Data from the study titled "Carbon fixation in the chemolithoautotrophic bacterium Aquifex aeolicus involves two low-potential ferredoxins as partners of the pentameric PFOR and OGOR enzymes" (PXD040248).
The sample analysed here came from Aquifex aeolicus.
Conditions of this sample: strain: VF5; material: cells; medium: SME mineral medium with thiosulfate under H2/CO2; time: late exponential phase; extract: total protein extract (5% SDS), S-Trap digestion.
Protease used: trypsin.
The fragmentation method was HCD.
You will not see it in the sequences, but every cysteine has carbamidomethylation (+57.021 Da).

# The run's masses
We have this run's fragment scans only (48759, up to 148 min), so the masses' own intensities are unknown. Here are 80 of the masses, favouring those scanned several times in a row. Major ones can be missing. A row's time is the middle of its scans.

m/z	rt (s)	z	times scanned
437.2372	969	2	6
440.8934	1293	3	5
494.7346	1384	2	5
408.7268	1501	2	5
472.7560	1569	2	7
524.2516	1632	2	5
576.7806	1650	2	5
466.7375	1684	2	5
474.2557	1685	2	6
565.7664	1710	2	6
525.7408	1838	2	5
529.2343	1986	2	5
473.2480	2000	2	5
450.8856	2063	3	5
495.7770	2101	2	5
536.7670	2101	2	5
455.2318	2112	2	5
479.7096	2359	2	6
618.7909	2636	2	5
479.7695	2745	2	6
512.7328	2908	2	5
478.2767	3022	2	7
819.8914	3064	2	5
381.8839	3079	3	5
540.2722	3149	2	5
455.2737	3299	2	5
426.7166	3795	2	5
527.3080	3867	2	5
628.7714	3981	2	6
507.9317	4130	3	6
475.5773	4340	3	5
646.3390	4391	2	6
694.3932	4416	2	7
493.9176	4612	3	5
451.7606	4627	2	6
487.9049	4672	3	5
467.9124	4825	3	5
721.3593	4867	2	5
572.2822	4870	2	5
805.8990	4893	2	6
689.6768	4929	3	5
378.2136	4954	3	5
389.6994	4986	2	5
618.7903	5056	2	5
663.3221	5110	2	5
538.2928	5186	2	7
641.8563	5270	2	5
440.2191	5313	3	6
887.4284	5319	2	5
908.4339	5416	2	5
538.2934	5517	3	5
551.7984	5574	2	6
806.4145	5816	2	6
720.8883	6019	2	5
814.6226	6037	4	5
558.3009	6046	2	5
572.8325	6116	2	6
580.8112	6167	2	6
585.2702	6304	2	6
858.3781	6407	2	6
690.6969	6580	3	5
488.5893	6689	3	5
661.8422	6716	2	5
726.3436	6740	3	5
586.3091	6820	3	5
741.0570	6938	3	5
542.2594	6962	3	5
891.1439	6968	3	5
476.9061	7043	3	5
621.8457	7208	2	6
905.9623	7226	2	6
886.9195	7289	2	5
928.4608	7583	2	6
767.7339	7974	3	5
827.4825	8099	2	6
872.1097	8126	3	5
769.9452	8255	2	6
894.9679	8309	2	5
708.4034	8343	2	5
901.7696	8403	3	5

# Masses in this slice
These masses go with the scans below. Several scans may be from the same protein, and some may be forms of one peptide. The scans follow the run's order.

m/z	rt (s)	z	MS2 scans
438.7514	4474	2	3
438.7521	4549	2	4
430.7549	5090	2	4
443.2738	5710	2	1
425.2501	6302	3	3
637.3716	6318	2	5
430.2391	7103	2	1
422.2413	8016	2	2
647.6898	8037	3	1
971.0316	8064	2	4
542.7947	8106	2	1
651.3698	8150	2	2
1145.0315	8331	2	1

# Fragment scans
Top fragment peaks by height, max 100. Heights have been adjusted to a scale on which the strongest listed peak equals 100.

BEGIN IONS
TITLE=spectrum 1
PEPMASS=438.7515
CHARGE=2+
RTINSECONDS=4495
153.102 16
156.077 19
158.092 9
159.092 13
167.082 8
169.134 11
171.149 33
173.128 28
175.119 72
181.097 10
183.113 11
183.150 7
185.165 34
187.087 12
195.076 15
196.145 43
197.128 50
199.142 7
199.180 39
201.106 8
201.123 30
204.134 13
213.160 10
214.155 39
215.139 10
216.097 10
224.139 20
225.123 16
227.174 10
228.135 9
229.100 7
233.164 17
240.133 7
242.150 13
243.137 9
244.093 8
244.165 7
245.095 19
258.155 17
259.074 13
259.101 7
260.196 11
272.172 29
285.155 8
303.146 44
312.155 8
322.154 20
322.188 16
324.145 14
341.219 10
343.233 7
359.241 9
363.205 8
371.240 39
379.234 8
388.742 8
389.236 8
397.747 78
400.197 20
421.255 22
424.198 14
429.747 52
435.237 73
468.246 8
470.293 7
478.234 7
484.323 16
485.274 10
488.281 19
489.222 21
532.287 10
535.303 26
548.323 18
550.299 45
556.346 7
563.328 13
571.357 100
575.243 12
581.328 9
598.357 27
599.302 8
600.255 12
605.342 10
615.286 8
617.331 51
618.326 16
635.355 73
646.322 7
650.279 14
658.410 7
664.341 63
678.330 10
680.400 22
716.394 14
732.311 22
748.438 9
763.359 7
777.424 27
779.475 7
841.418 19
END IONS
Explained peaks: 175.119 = y1 +R, 322.154 = y2 +M(ox), 435.237 = y3 +L, 548.323 = y4 +L, 635.355 = y5 +S, 748.438 = y6 +L, 242.150 = b2 +QL, 158.092 = y1-NH3, 258.155 = y2-CH4SO, 371.240 = y3-CH4SO, 484.323 = y4-CH4SO, 571.357 = y5-CH4SO, 618.326 = y5-NH3, 224.139 = b2-H2O, 225.123 = b2-NH3, 312.155 = b3-NH3, 214.155 = a2, 429.747 = precursor-H2O++
Peptide call: QLSLLM(ox)R (99%)

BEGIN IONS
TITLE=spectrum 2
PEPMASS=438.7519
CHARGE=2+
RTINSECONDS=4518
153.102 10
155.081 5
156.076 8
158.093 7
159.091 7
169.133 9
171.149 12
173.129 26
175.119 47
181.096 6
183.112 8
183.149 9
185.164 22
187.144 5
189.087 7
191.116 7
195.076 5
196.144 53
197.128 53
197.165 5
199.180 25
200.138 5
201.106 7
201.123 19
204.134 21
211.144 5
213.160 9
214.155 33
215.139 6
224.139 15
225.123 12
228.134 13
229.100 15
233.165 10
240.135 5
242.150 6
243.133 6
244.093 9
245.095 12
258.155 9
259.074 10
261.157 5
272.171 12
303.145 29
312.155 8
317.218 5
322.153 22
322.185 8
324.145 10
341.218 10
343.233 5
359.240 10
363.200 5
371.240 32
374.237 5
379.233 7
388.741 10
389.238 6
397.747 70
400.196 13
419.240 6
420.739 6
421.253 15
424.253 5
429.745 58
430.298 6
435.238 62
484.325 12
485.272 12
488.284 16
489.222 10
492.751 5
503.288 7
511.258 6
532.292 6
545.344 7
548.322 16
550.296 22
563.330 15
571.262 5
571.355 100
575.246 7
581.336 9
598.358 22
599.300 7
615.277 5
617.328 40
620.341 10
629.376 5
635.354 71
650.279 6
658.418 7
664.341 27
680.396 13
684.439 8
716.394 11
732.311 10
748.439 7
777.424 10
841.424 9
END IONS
The same precursor as scan 1 and at about the same time. Recurring here: that scan's b2, y1, y2, y3, y4, y5 and y6.
Explained peaks: 175.119 = y1 +R, 322.153 = y2 +M(ox), 435.238 = y3 +L, 548.322 = y4 +L, 635.354 = y5 +S, 748.439 = y6 +L, 242.150 = b2 +QL, 158.093 = y1-NH3, 258.155 = y2-CH4SO, 371.240 = y3-CH4SO, 484.325 = y4-CH4SO, 571.355 = y5-CH4SO, 684.439 = y6-CH4SO, 224.139 = b2-H2O, 225.123 = b2-NH3, 312.155 = b3-NH3, 424.253 = b4-H2O, 214.155 = a2, 429.745 = precursor-H2O++
Peptide call: QLSLLM(ox)R (99%)

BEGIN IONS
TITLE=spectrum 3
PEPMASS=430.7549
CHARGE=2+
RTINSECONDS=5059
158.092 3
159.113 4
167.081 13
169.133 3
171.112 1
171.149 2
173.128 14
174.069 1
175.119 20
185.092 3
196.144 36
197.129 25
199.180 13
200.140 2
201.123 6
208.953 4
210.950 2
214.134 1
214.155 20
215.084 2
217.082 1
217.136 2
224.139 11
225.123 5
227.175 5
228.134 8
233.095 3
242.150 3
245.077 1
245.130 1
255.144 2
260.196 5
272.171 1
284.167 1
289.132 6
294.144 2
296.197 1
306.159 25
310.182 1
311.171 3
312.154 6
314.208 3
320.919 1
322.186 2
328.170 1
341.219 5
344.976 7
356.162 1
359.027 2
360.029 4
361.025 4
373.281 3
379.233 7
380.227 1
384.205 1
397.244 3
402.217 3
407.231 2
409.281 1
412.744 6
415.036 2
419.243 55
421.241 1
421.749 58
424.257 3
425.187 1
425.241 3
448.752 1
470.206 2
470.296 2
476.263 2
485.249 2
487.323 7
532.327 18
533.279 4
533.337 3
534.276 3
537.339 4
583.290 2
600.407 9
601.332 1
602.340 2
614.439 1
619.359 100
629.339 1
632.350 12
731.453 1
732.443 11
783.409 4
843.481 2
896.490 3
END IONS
Against scan 1, this peptide measures about 15.99 Da lighter. Shared peaks include that scan's b2 and y1. Moved by the same mass: scan 1's y2 to 306.159, y3 to 419.243, y4 to 532.327, y5 to 619.359, y6 to 732.443.
Explained peaks: 175.119 = y1 +R, 306.159 = y2 +M, 419.243 = y3 +L, 532.327 = y4 +L, 619.359 = y5 +S, 310.182 = y5++, 732.443 = y6 +L, 242.150 = b2 +QL, 158.092 = y1-NH3, 289.132 = y2-NH3, 402.217 = y3-NH3, 224.139 = b2-H2O, 225.123 = b2-NH3, 311.171 = b3-H2O, 312.154 = b3-NH3, 424.257 = b4-H2O, 425.241 = b4-NH3, 537.339 = b5-H2O, 214.155 = a2, 421.749 = precursor-H2O++, 173.128 = int(LS-CO), 199.180 = int(LL-CO), 201.123 = int(LS), 217.136 = int(LM-CO), 227.175 = int(LL), 245.130 = int(LM), 296.197 = int(LSL-H2O), 314.208 = int(LSL)
Peptide call: QLSLLMR (99%)

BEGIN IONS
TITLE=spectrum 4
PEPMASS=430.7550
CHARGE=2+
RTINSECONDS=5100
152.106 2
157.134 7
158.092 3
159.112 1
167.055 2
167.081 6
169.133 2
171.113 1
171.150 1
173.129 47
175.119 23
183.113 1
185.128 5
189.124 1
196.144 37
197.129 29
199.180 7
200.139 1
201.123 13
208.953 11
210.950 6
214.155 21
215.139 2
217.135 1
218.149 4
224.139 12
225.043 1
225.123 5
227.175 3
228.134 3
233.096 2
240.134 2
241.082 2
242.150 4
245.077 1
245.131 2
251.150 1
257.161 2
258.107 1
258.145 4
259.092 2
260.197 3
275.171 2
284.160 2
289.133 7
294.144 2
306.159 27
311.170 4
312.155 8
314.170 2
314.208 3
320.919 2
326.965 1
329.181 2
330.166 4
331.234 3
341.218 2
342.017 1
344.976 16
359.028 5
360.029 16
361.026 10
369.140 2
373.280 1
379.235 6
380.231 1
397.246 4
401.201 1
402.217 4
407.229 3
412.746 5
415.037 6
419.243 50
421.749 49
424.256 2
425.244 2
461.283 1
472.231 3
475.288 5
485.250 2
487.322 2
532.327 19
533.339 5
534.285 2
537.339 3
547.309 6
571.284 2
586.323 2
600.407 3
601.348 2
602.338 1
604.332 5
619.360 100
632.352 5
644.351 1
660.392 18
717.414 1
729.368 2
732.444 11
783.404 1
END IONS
Same precursor as scan 3. Recurring here: that scan's b2, y1, y2, y3, y4, y5 and y6.
Explained peaks: 175.119 = y1 +R, 306.159 = y2 +M, 419.243 = y3 +L, 532.327 = y4 +L, 619.360 = y5 +S, 732.444 = y6 +L, 242.150 = b2 +QL, 329.181 = b3 +S, 158.092 = y1-NH3, 289.133 = y2-NH3, 402.217 = y3-NH3, 601.348 = y5-H2O, 602.338 = y5-NH3, 224.139 = b2-H2O, 225.123 = b2-NH3, 311.170 = b3-H2O, 312.155 = b3-NH3, 424.256 = b4-H2O, 425.244 = b4-NH3, 537.339 = b5-H2O, 214.155 = a2, 421.749 = precursor-H2O++, 173.129 = int(LS-CO), 183.113 = int(LS-H2O), 199.180 = int(LL-CO), 201.123 = int(LS), 217.135 = int(LM-CO), 227.175 = int(LL), 245.131 = int(LM), 314.208 = int(LSL)
Peptide call: QLSLLMR (99%)

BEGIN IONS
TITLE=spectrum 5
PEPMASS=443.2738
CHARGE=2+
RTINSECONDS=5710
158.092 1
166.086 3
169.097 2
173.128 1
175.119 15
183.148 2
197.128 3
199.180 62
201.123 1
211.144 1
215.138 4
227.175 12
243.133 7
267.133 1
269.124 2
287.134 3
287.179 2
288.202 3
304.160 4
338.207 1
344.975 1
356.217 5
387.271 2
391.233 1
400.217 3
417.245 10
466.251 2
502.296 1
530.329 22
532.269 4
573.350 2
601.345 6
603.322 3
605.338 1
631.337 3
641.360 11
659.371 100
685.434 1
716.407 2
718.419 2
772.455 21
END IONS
Explained peaks: 175.119 = y1 +R, 304.160 = y2 +E, 417.245 = y3 +L, 530.329 = y4 +L, 659.371 = y5 +E, 772.455 = y6 +I, 227.175 = b2 +LI, 356.217 = b3 +E, 158.092 = y1-NH3, 287.134 = y2-NH3, 400.217 = y3-NH3, 641.360 = y5-H2O, 338.207 = b3-H2O, 199.180 = a2, 215.138 = int(IE-CO), 243.133 = int(IE)
Peptide call: LIELLER (99%)

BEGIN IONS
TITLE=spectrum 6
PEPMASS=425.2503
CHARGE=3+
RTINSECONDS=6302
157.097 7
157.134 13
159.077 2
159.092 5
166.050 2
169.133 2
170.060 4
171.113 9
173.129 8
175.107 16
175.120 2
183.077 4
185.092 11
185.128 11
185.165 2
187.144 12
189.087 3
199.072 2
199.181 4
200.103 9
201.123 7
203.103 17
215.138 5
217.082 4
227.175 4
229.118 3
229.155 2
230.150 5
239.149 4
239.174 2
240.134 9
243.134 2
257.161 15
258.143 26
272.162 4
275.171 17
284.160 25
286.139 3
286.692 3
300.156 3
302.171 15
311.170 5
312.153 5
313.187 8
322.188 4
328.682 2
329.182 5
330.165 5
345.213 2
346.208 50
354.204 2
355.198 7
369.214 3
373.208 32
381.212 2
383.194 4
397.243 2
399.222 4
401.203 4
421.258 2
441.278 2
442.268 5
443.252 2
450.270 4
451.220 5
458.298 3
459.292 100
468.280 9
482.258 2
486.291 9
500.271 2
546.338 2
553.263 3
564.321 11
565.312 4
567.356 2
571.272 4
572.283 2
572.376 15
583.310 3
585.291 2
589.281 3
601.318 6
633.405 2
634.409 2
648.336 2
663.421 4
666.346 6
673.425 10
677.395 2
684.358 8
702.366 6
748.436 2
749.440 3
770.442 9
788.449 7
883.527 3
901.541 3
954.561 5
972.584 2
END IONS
Explained peaks: 275.171 = y2 +QK, 346.208 = y3 +A, 459.292 = y4 +L, 230.150 = y4++, 572.376 = y5 +I, 286.692 = y5++, 673.425 = y6 +T, 788.449 = y7 +D, 901.541 = y8 +I, 203.103 = b2 +TT, 302.171 = b3 +V, 373.208 = b4 +A, 486.291 = b5 +I, 601.318 = b6 +D, 702.366 = b7 +T, 257.161 = y2-H2O, 258.143 = y2-NH3, 329.182 = y3-NH3, 442.268 = y4-NH3, 770.442 = y7-H2O, 883.527 = y8-H2O, 954.561 = y9-H2O, 185.092 = b2-H2O, 284.160 = b3-H2O, 355.198 = b4-H2O, 468.280 = b5-H2O, 583.310 = b6-H2O, 684.358 = b7-H2O, 175.107 = a2, 345.213 = a4, 458.298 = a5, 157.134 = int(AI-CO), 171.113 = int(VA), 173.129 = int(TV-CO), 185.128 = int(AI), 187.144 = int(TI-CO), 189.087 = int(DT-CO), 199.072 = int(DT-H2O), 199.181 = int(IL-CO), 200.103 = int(AQ), 201.123 = int(TV), 215.138 = int(TI), 217.082 = int(DT), 227.175 = int(IL), 229.118 = int(ID), 272.162 = int(TVA), 300.156 = int(AID), 312.153 = int(IDT-H2O), 313.187 = int(LAQ), 330.165 = int(IDT), 399.222 = int(VAID), 401.203 = int(AIDT), 443.252 = int(IDTI)
Peptide call: TTVAIDTILAQK (99%)

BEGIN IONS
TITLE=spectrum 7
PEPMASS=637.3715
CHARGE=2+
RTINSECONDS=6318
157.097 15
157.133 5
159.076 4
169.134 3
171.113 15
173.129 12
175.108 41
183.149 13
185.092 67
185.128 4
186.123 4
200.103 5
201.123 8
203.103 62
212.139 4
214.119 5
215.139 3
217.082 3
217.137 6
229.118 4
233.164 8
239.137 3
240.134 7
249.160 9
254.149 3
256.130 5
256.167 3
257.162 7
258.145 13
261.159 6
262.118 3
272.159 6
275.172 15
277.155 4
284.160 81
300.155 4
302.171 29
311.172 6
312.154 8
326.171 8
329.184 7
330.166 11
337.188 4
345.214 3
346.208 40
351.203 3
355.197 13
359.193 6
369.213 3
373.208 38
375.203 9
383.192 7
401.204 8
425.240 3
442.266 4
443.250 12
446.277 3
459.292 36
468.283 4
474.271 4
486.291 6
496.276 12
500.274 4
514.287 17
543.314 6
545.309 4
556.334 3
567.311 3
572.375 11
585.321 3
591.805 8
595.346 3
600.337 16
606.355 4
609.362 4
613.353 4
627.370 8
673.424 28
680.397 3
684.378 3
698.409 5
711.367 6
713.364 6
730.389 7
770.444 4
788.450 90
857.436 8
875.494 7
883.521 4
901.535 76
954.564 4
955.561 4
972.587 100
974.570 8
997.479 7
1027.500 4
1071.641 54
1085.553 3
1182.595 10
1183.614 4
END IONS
The same neutral mass as scan 6, in a different charge state and at about the same time. The peaks in common include scan 6's b5, y2, y3, y4, y5, y6, y7 and y8.
Explained peaks: 275.172 = y2 +QK, 346.208 = y3 +A, 459.292 = y4 +L, 572.375 = y5 +I, 673.424 = y6 +T, 788.450 = y7 +D, 901.535 = y8 +I, 1071.641 = y10 +VA, 203.103 = b2 +TT, 302.171 = b3 +V, 373.208 = b4 +A, 486.291 = b5 +I, 257.162 = y2-H2O, 258.145 = y2-NH3, 329.184 = y3-NH3, 442.266 = y4-NH3, 770.444 = y7-H2O, 883.521 = y8-H2O, 954.564 = y9-H2O, 185.092 = b2-H2O, 284.160 = b3-H2O, 355.197 = b4-H2O, 468.283 = b5-H2O, 175.108 = a2, 345.214 = a4, 157.133 = int(AI-CO), 171.113 = int(VA), 173.129 = int(TV-CO), 185.128 = int(AI), 200.103 = int(AQ), 201.123 = int(TV), 215.139 = int(TI), 217.082 = int(DT), 229.118 = int(ID), 254.149 = int(TVA-H2O), 272.159 = int(TVA), 300.155 = int(AID), 312.154 = int(IDT-H2O), 330.166 = int(IDT), 401.204 = int(AIDT), 443.250 = int(IDTI), 955.561 = y9-H2O isotope
Peptide call: TTVAIDTILAQK (99%)
Apparently also in the isolation window: IFNVAGQPIDEQGPVEAK (3+), giving 261.159 = b2, 375.203 = b3, 474.271 = b4, 543.314 = y5, 545.309 = b5, 600.337 = y6, 730.389 = b7, 857.436 = y8, 1085.553 = y10, 1182.595 = y11

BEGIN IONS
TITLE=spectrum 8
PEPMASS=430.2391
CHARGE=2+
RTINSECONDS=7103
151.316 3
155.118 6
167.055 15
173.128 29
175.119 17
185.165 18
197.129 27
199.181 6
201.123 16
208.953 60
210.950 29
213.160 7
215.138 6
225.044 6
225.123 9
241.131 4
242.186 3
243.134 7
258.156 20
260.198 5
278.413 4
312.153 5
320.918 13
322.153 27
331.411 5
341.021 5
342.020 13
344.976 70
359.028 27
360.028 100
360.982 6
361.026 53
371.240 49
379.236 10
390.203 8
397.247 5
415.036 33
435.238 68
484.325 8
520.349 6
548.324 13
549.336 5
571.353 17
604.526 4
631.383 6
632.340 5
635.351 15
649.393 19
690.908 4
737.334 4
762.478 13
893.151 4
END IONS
Relative to scan 1, this peptide measures about 17.02 Da lighter. Recurring here: scan 1's y1, y2, y3, y4 and y5. Moved by the same mass: that scan's b2 to 225.123.
Explained peaks: 175.119 = y1 +R, 322.153 = y2 +M(ox), 435.238 = y3 +L, 548.324 = y4 +L, 635.351 = y5 +S, 225.123 = b2 +(pyro)-QL, 312.153 = b3 +S, 258.156 = y2-CH4SO, 371.240 = y3-CH4SO, 484.325 = y4-CH4SO, 571.353 = y5-CH4SO, 197.129 = a2
Peptide call: (pyro)-QLSLLM(ox)R (99%)

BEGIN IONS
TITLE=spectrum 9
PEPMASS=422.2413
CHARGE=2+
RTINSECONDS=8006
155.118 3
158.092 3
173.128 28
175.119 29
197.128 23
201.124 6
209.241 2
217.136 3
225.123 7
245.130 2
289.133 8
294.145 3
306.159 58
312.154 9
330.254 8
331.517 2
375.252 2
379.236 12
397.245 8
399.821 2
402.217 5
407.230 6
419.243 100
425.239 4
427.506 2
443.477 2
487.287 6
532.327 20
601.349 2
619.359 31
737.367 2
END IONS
Relative to scan 8, the neutral mass is about 16.00 Da lighter. The peaks in common include scan 8's b2, b3 and y1. Moved by the same mass: that scan's y2 to 306.159, y3 to 419.243, y4 to 532.327, y5 to 619.359.
Explained peaks: 175.119 = y1 +R, 306.159 = y2 +M, 419.243 = y3 +L, 532.327 = y4 +L, 619.359 = y5 +S, 225.123 = b2 +(pyro)-QL, 312.154 = b3 +S, 425.239 = b4 +L, 158.092 = y1-NH3, 289.133 = y2-NH3, 402.217 = y3-NH3, 601.349 = y5-H2O, 294.145 = b3-H2O, 407.230 = b4-H2O, 197.128 = a2, 397.245 = a4, 173.128 = int(LS-CO), 201.124 = int(LS), 217.136 = int(LM-CO), 245.130 = int(LM)
Peptide call: (pyro)-QLSLLMR (99%)

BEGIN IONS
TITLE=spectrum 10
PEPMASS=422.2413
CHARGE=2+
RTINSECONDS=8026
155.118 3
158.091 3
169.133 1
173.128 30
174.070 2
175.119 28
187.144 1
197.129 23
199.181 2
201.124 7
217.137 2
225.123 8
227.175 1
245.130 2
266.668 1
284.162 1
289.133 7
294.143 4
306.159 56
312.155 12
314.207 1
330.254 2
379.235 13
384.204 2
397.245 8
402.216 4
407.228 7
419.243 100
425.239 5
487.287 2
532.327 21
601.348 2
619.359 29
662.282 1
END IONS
The same precursor as scan 9 and at about the same time. Shared peaks include scan 9's b2, b3, b4, y1, y2, y3, y4 and y5.
Explained peaks: 175.119 = y1 +R, 306.159 = y2 +M, 419.243 = y3 +L, 532.327 = y4 +L, 266.668 = y4++, 619.359 = y5 +S, 225.123 = b2 +(pyro)-QL, 312.155 = b3 +S, 425.239 = b4 +L, 158.091 = y1-NH3, 289.133 = y2-NH3, 402.216 = y3-NH3, 601.348 = y5-H2O, 294.143 = b3-H2O, 407.228 = b4-H2O, 197.129 = a2, 284.162 = a3, 397.245 = a4, 173.128 = int(LS-CO), 199.181 = int(LL-CO), 201.124 = int(LS), 217.137 = int(LM-CO), 227.175 = int(LL), 245.130 = int(LM), 314.207 = int(LSL)
Peptide call: (pyro)-QLSLLMR (99%)

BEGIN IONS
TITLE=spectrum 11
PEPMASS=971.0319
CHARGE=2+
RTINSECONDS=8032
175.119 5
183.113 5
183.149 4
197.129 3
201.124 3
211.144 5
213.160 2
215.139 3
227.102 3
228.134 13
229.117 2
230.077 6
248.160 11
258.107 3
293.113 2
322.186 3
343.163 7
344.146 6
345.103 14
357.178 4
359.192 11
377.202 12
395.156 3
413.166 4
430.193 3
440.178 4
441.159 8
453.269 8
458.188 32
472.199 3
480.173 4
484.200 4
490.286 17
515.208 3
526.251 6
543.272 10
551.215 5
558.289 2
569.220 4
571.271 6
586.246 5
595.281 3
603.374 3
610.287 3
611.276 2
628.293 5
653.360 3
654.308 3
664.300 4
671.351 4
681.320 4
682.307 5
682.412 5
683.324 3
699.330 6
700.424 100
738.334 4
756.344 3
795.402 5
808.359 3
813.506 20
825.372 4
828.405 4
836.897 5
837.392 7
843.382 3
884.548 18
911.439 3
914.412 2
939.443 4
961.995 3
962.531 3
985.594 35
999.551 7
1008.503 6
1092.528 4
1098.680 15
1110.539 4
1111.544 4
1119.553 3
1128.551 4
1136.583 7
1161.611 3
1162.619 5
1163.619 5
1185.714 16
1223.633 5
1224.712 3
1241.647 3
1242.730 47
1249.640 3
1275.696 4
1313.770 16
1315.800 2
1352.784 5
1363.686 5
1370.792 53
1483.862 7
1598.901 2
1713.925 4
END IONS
Explained peaks: 248.160 = y2 +TK, 377.202 = y3 +E, 490.286 = y4 +I, 603.374 = y5 +I, 700.424 = y6 +P, 813.506 = y7 +L, 884.548 = y8 +A, 985.594 = y9 +T, 1098.680 = y10 +L, 1185.714 = y11 +S, 1242.730 = y12 +G, 1313.770 = y13 +A, 1370.792 = y14 +G, 1483.862 = y15 +L, 1598.901 = y16 +D, 1713.925 = y17 +D, 228.134 = b2 +LN, 343.163 = b3 +D, 458.188 = b4 +D, 571.271 = b5 +L, 628.293 = b6 +G, 699.330 = b7 +A, 756.344 = b8 +G, 843.382 = b9 +S, 1128.551 = b12 +LTA, 1241.647 = b13 +L, 359.192 = y3-H2O, 682.412 = y6-H2O, 1224.712 = y12-H2O, 1352.784 = y14-H2O, 440.178 = b4-H2O, 441.159 = b4-NH3, 610.287 = b6-H2O, 681.320 = b7-H2O, 682.307 = b7-NH3, 738.334 = b8-H2O, 825.372 = b9-H2O, 939.443 = b10-NH3, 1110.539 = b12-H2O, 1223.633 = b13-H2O, 430.193 = a4, 183.113 = int(SL-H2O), 183.149 = int(LP-CO), 197.129 = int(LT-H2O), 201.124 = int(SL), 211.144 = int(LP), 215.139 = int(LT), 229.117 = int(DL), 230.077 = int(ND), 344.146 = int(DDL), 345.103 = int(NDD), 357.178 = int(DLGA), 453.269 = int(PIIE), 1111.544 = b12-H2O isotope
Peptide call: LNDDLGAGSLTALPIIETK (99%)

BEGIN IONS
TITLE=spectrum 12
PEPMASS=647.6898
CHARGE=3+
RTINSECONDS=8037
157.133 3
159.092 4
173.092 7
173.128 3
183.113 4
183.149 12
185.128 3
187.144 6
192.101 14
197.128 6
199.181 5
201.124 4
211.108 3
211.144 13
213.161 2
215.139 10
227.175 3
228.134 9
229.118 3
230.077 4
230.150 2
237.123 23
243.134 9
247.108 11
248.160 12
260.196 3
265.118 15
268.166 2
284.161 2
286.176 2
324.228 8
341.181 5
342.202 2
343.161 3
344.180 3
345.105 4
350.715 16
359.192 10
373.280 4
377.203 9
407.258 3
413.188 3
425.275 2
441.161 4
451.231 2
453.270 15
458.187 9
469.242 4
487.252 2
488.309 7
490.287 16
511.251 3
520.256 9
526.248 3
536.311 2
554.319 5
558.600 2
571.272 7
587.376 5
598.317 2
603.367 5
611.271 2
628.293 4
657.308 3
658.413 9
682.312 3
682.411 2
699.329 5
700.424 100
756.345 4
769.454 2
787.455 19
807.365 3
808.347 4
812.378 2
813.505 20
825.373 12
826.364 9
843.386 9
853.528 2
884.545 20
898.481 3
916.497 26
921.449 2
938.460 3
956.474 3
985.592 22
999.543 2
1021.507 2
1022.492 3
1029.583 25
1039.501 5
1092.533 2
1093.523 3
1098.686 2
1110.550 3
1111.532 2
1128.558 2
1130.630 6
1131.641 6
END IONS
Same neutral mass as scan 11, in a different charge state and at about the same time. Shared peaks include that scan's y2, y3, y4, y5, y6, y7, y8 and y9.
Explained peaks: 248.160 = y2 +TK, 377.203 = y3 +E, 490.287 = y4 +I, 603.367 = y5 +I, 700.424 = y6 +P, 350.715 = y6++, 813.505 = y7 +L, 407.258 = y7++, 884.545 = y8 +A, 985.592 = y9 +T, 228.134 = b2 +LN, 343.161 = b3 +D, 458.187 = b4 +D, 571.272 = b5 +L, 628.293 = b6 +G, 699.329 = b7 +A, 756.345 = b8 +G, 843.386 = b9 +S, 956.474 = b10 +L, 1128.558 = b12 +TA, 230.150 = y2-H2O, 359.192 = y3-H2O, 682.411 = y6-H2O, 342.202 = y6-NH3++, 211.108 = b2-NH3, 441.161 = b4-NH3, 611.271 = b6-NH3, 825.373 = b9-H2O, 826.364 = b9-NH3, 938.460 = b10-H2O, 1039.501 = b11-H2O, 1110.550 = b12-H2O, 1111.532 = b12-NH3, 157.133 = int(AL-CO), 173.092 = int(TA), 173.128 = int(SL-CO), 183.113 = int(SL-H2O), 183.149 = int(LP-CO), 185.128 = int(AL), 187.144 = int(LT-CO), 197.128 = int(LT-H2O), 199.181 = int(II-CO), 201.124 = int(SL), 211.144 = int(LP), 215.139 = int(LT), 227.175 = int(II), 229.118 = int(DL), 230.077 = int(ND), 243.134 = int(IE), 268.166 = int(LTA-H2O), 286.176 = int(LTA), 324.228 = int(LPI), 344.180 = int(IET), 345.105 = int(NDD), 453.270 = int(PIIE), 554.319 = int(PIIET)
Peptide call: LNDDLGAGSLTALPIIETK (99%)

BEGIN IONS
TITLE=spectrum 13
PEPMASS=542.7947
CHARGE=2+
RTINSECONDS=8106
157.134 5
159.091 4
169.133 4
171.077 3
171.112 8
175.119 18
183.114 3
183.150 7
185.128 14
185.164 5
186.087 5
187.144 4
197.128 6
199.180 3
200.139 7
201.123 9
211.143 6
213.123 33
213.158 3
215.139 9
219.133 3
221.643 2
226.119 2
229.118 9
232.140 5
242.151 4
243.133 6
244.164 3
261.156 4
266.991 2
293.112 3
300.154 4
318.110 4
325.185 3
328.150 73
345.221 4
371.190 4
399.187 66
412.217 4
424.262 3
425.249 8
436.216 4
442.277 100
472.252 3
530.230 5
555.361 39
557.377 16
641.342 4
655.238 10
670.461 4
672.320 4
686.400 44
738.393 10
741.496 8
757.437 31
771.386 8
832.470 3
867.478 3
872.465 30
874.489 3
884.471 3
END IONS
Explained peaks: 175.119 = y1 +R, 232.140 = y2 +G, 345.221 = y3 +I, 442.277 = y4 +P, 555.361 = y5 +I, 686.400 = y6 +M, 757.437 = y7 +A, 872.465 = y8 +D, 213.123 = b2 +(fo)-AI, 328.150 = b3 +D, 399.187 = b4 +A, 530.230 = b5 +M, 425.249 = y4-NH3, 185.128 = a2, 300.154 = a3, 371.190 = a4, 171.112 = int(IG), 183.150 = int(IP-CO), 201.123 = int(ID-CO), 211.143 = int(IP), 229.118 = int(ID), 318.110 = int(DAM)
Peptide call: (fo)-AIDAMIPIGR (90%)

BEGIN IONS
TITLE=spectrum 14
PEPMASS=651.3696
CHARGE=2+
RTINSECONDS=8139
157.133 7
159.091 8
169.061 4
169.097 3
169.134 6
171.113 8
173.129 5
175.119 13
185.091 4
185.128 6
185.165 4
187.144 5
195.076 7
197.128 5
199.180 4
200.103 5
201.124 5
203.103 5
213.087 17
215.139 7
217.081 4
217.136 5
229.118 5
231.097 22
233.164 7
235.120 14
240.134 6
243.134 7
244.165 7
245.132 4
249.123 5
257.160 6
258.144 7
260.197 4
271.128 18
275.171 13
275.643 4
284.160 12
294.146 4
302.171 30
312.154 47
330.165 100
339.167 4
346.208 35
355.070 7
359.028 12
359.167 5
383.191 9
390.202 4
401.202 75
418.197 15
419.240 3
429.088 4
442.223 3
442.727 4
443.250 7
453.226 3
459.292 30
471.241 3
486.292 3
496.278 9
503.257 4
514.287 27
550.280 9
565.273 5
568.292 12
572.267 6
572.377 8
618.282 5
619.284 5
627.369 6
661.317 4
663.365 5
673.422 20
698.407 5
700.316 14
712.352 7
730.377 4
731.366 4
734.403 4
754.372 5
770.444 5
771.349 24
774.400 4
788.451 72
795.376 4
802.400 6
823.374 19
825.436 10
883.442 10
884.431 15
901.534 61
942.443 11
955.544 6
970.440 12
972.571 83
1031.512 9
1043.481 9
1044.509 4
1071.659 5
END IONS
Relative to scan 6, the neutral mass is about 28.00 Da heavier. Shared peaks include that scan's y2, y3, y4, y5, y6, y7 and y8. Shifted by that mass: scan 6's b2 to 231.097, b3 to 330.165, b4 to 401.202, b5 to 514.287.
Explained peaks: 275.171 = y2 +QK, 346.208 = y3 +A, 459.292 = y4 +L, 572.377 = y5 +I, 673.422 = y6 +T, 788.451 = y7 +D, 901.534 = y8 +I, 972.571 = y9 +A, 231.097 = b2 +(fo)-TT, 330.165 = b3 +V, 401.202 = b4 +A, 514.287 = b5 +I, 257.160 = y2-H2O, 258.144 = y2-NH3, 770.444 = y7-H2O, 955.544 = y9-NH3, 213.087 = b2-H2O, 312.154 = b3-H2O, 383.191 = b4-H2O, 496.278 = b5-H2O, 712.352 = b7-H2O, 825.436 = b8-H2O, 203.103 = a2, 302.171 = a3, 486.292 = a5, 157.133 = int(AI-CO), 171.113 = int(VA), 173.129 = int(TV-CO), 185.128 = int(AI), 187.144 = int(TI-CO), 197.128 = int(TI-H2O), 200.103 = int(AQ), 201.124 = int(TV), 215.139 = int(TI), 217.081 = int(DT), 229.118 = int(ID), 443.250 = int(IDTI)
Peptide call: (fo)-TTVAIDTILAQK (90%)

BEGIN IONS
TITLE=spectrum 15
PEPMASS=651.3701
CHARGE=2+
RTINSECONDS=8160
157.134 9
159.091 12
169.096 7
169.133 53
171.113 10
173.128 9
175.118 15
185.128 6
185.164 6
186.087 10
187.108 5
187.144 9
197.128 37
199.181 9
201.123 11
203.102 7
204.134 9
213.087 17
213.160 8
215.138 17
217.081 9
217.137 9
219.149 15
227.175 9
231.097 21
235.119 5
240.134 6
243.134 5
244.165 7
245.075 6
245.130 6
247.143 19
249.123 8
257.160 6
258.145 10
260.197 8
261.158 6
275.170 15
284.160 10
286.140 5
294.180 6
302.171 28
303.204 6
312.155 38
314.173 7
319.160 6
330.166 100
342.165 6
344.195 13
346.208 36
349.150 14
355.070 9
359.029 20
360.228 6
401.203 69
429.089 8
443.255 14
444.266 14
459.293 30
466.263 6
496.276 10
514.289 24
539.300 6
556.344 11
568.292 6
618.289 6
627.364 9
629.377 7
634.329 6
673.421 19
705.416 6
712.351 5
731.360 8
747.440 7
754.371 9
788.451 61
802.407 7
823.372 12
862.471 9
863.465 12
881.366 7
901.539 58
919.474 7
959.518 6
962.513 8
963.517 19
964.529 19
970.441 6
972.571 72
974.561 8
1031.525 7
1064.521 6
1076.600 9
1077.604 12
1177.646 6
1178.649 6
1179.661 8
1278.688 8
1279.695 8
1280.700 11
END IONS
The same precursor as scan 14 and at about the same time. Recurring here: that scan's b5, y2, y3, y4, y6, y7, y8 and y9.
Explained peaks: 275.170 = y2 +QK, 346.208 = y3 +A, 459.293 = y4 +L, 673.421 = y6 +TI, 788.451 = y7 +D, 901.539 = y8 +I, 972.571 = y9 +A, 231.097 = b2 +(fo)-TT, 330.166 = b3 +V, 401.203 = b4 +A, 514.289 = b5 +I, 257.160 = y2-H2O, 258.145 = y2-NH3, 213.087 = b2-H2O, 312.155 = b3-H2O, 496.276 = b5-H2O, 712.351 = b7-H2O, 203.102 = a2, 302.171 = a3, 157.134 = int(AI-CO), 171.113 = int(VA), 173.128 = int(TV-CO), 185.128 = int(AI), 187.144 = int(TI-CO), 197.128 = int(TI-H2O), 199.181 = int(IL-CO), 201.123 = int(TV), 215.138 = int(TI), 217.081 = int(DT), 227.175 = int(IL)
Peptide call: (fo)-TTVAIDTILAQK (90%)

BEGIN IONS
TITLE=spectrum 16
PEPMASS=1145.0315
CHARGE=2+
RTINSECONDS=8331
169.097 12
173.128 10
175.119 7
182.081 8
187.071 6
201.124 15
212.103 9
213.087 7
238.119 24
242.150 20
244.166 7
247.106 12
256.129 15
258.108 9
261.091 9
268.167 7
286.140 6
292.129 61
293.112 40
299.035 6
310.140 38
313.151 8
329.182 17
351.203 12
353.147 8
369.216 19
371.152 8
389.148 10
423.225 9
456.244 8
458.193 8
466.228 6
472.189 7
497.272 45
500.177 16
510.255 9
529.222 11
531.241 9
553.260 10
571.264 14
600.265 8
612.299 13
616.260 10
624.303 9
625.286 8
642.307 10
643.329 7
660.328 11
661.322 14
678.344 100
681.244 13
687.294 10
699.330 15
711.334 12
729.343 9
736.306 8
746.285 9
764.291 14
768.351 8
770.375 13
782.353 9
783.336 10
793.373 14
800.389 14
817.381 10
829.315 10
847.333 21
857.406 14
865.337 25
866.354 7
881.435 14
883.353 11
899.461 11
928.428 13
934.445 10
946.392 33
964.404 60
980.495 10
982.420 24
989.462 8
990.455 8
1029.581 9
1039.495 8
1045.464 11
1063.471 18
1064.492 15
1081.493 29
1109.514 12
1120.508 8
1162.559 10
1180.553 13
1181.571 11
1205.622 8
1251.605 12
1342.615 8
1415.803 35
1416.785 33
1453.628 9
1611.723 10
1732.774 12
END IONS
Explained peaks: 182.081 = y1 +Y, 310.140 = y2 +Q, 423.225 = y3 +L, 510.255 = y4 +S, 678.344 = y6 +PA, 793.373 = y7 +D, 1109.514 = y11, 187.071 = b2 +EG, 258.108 = b3 +A, 389.148 = b4 +M, 883.353 = b8, 982.420 = b9 +V, 1081.493 = b10 +V, 1180.553 = b11 +V, 1251.605 = b12 +A, 1611.723 = b16, 292.129 = y2-H2O, 293.112 = y2-NH3, 660.328 = y6-H2O, 661.322 = y6-NH3, 500.177 = b5-H2O, 764.291 = b7-H2O, 865.337 = b8-H2O, 964.404 = b9-H2O, 1063.471 = b10-H2O, 1162.559 = b11-H2O, 238.119 = int(PAS-H2O), 256.129 = int(PAS), 329.182 = int(SLQ), 369.216 = int(PASL), 497.272 = int(PASLQ)
Peptide call: EGAMEYTTVVVASASDPASLQY (99%)

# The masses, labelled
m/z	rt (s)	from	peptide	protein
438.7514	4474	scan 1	QLSLLM(ox)R	atpA
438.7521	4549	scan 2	QLSLLM(ox)R	atpA
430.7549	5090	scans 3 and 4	QLSLLMR	atpA
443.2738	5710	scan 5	LIELLER	atpA
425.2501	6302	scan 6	TTVAIDTILAQK	atpA
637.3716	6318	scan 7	TTVAIDTILAQK	atpA
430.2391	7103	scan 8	(pyro)-QLSLLM(ox)R	atpA
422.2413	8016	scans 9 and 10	(pyro)-QLSLLMR	atpA
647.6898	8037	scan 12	LNDDLGAGSLTALPIIETK	atpA
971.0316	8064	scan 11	LNDDLGAGSLTALPIIETK	atpA
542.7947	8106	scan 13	(fo)-AIDAMIPIGR	atpA
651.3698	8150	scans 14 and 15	(fo)-TTVAIDTILAQK	atpA
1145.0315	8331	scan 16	EGAMEYTTVVVASASDPASLQY	atpA

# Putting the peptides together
- Scans 1, 2, 3, 4, 5, 6, 7, 8, 9, 10, 11, 12, 13, 14, 15 and 16: 6 peptides of ATP synthase subunit alpha (atpA, O66907). These scans cover residues 153-162, 177-188, 209-237, 273-279 and 305-323 of its 503 residues.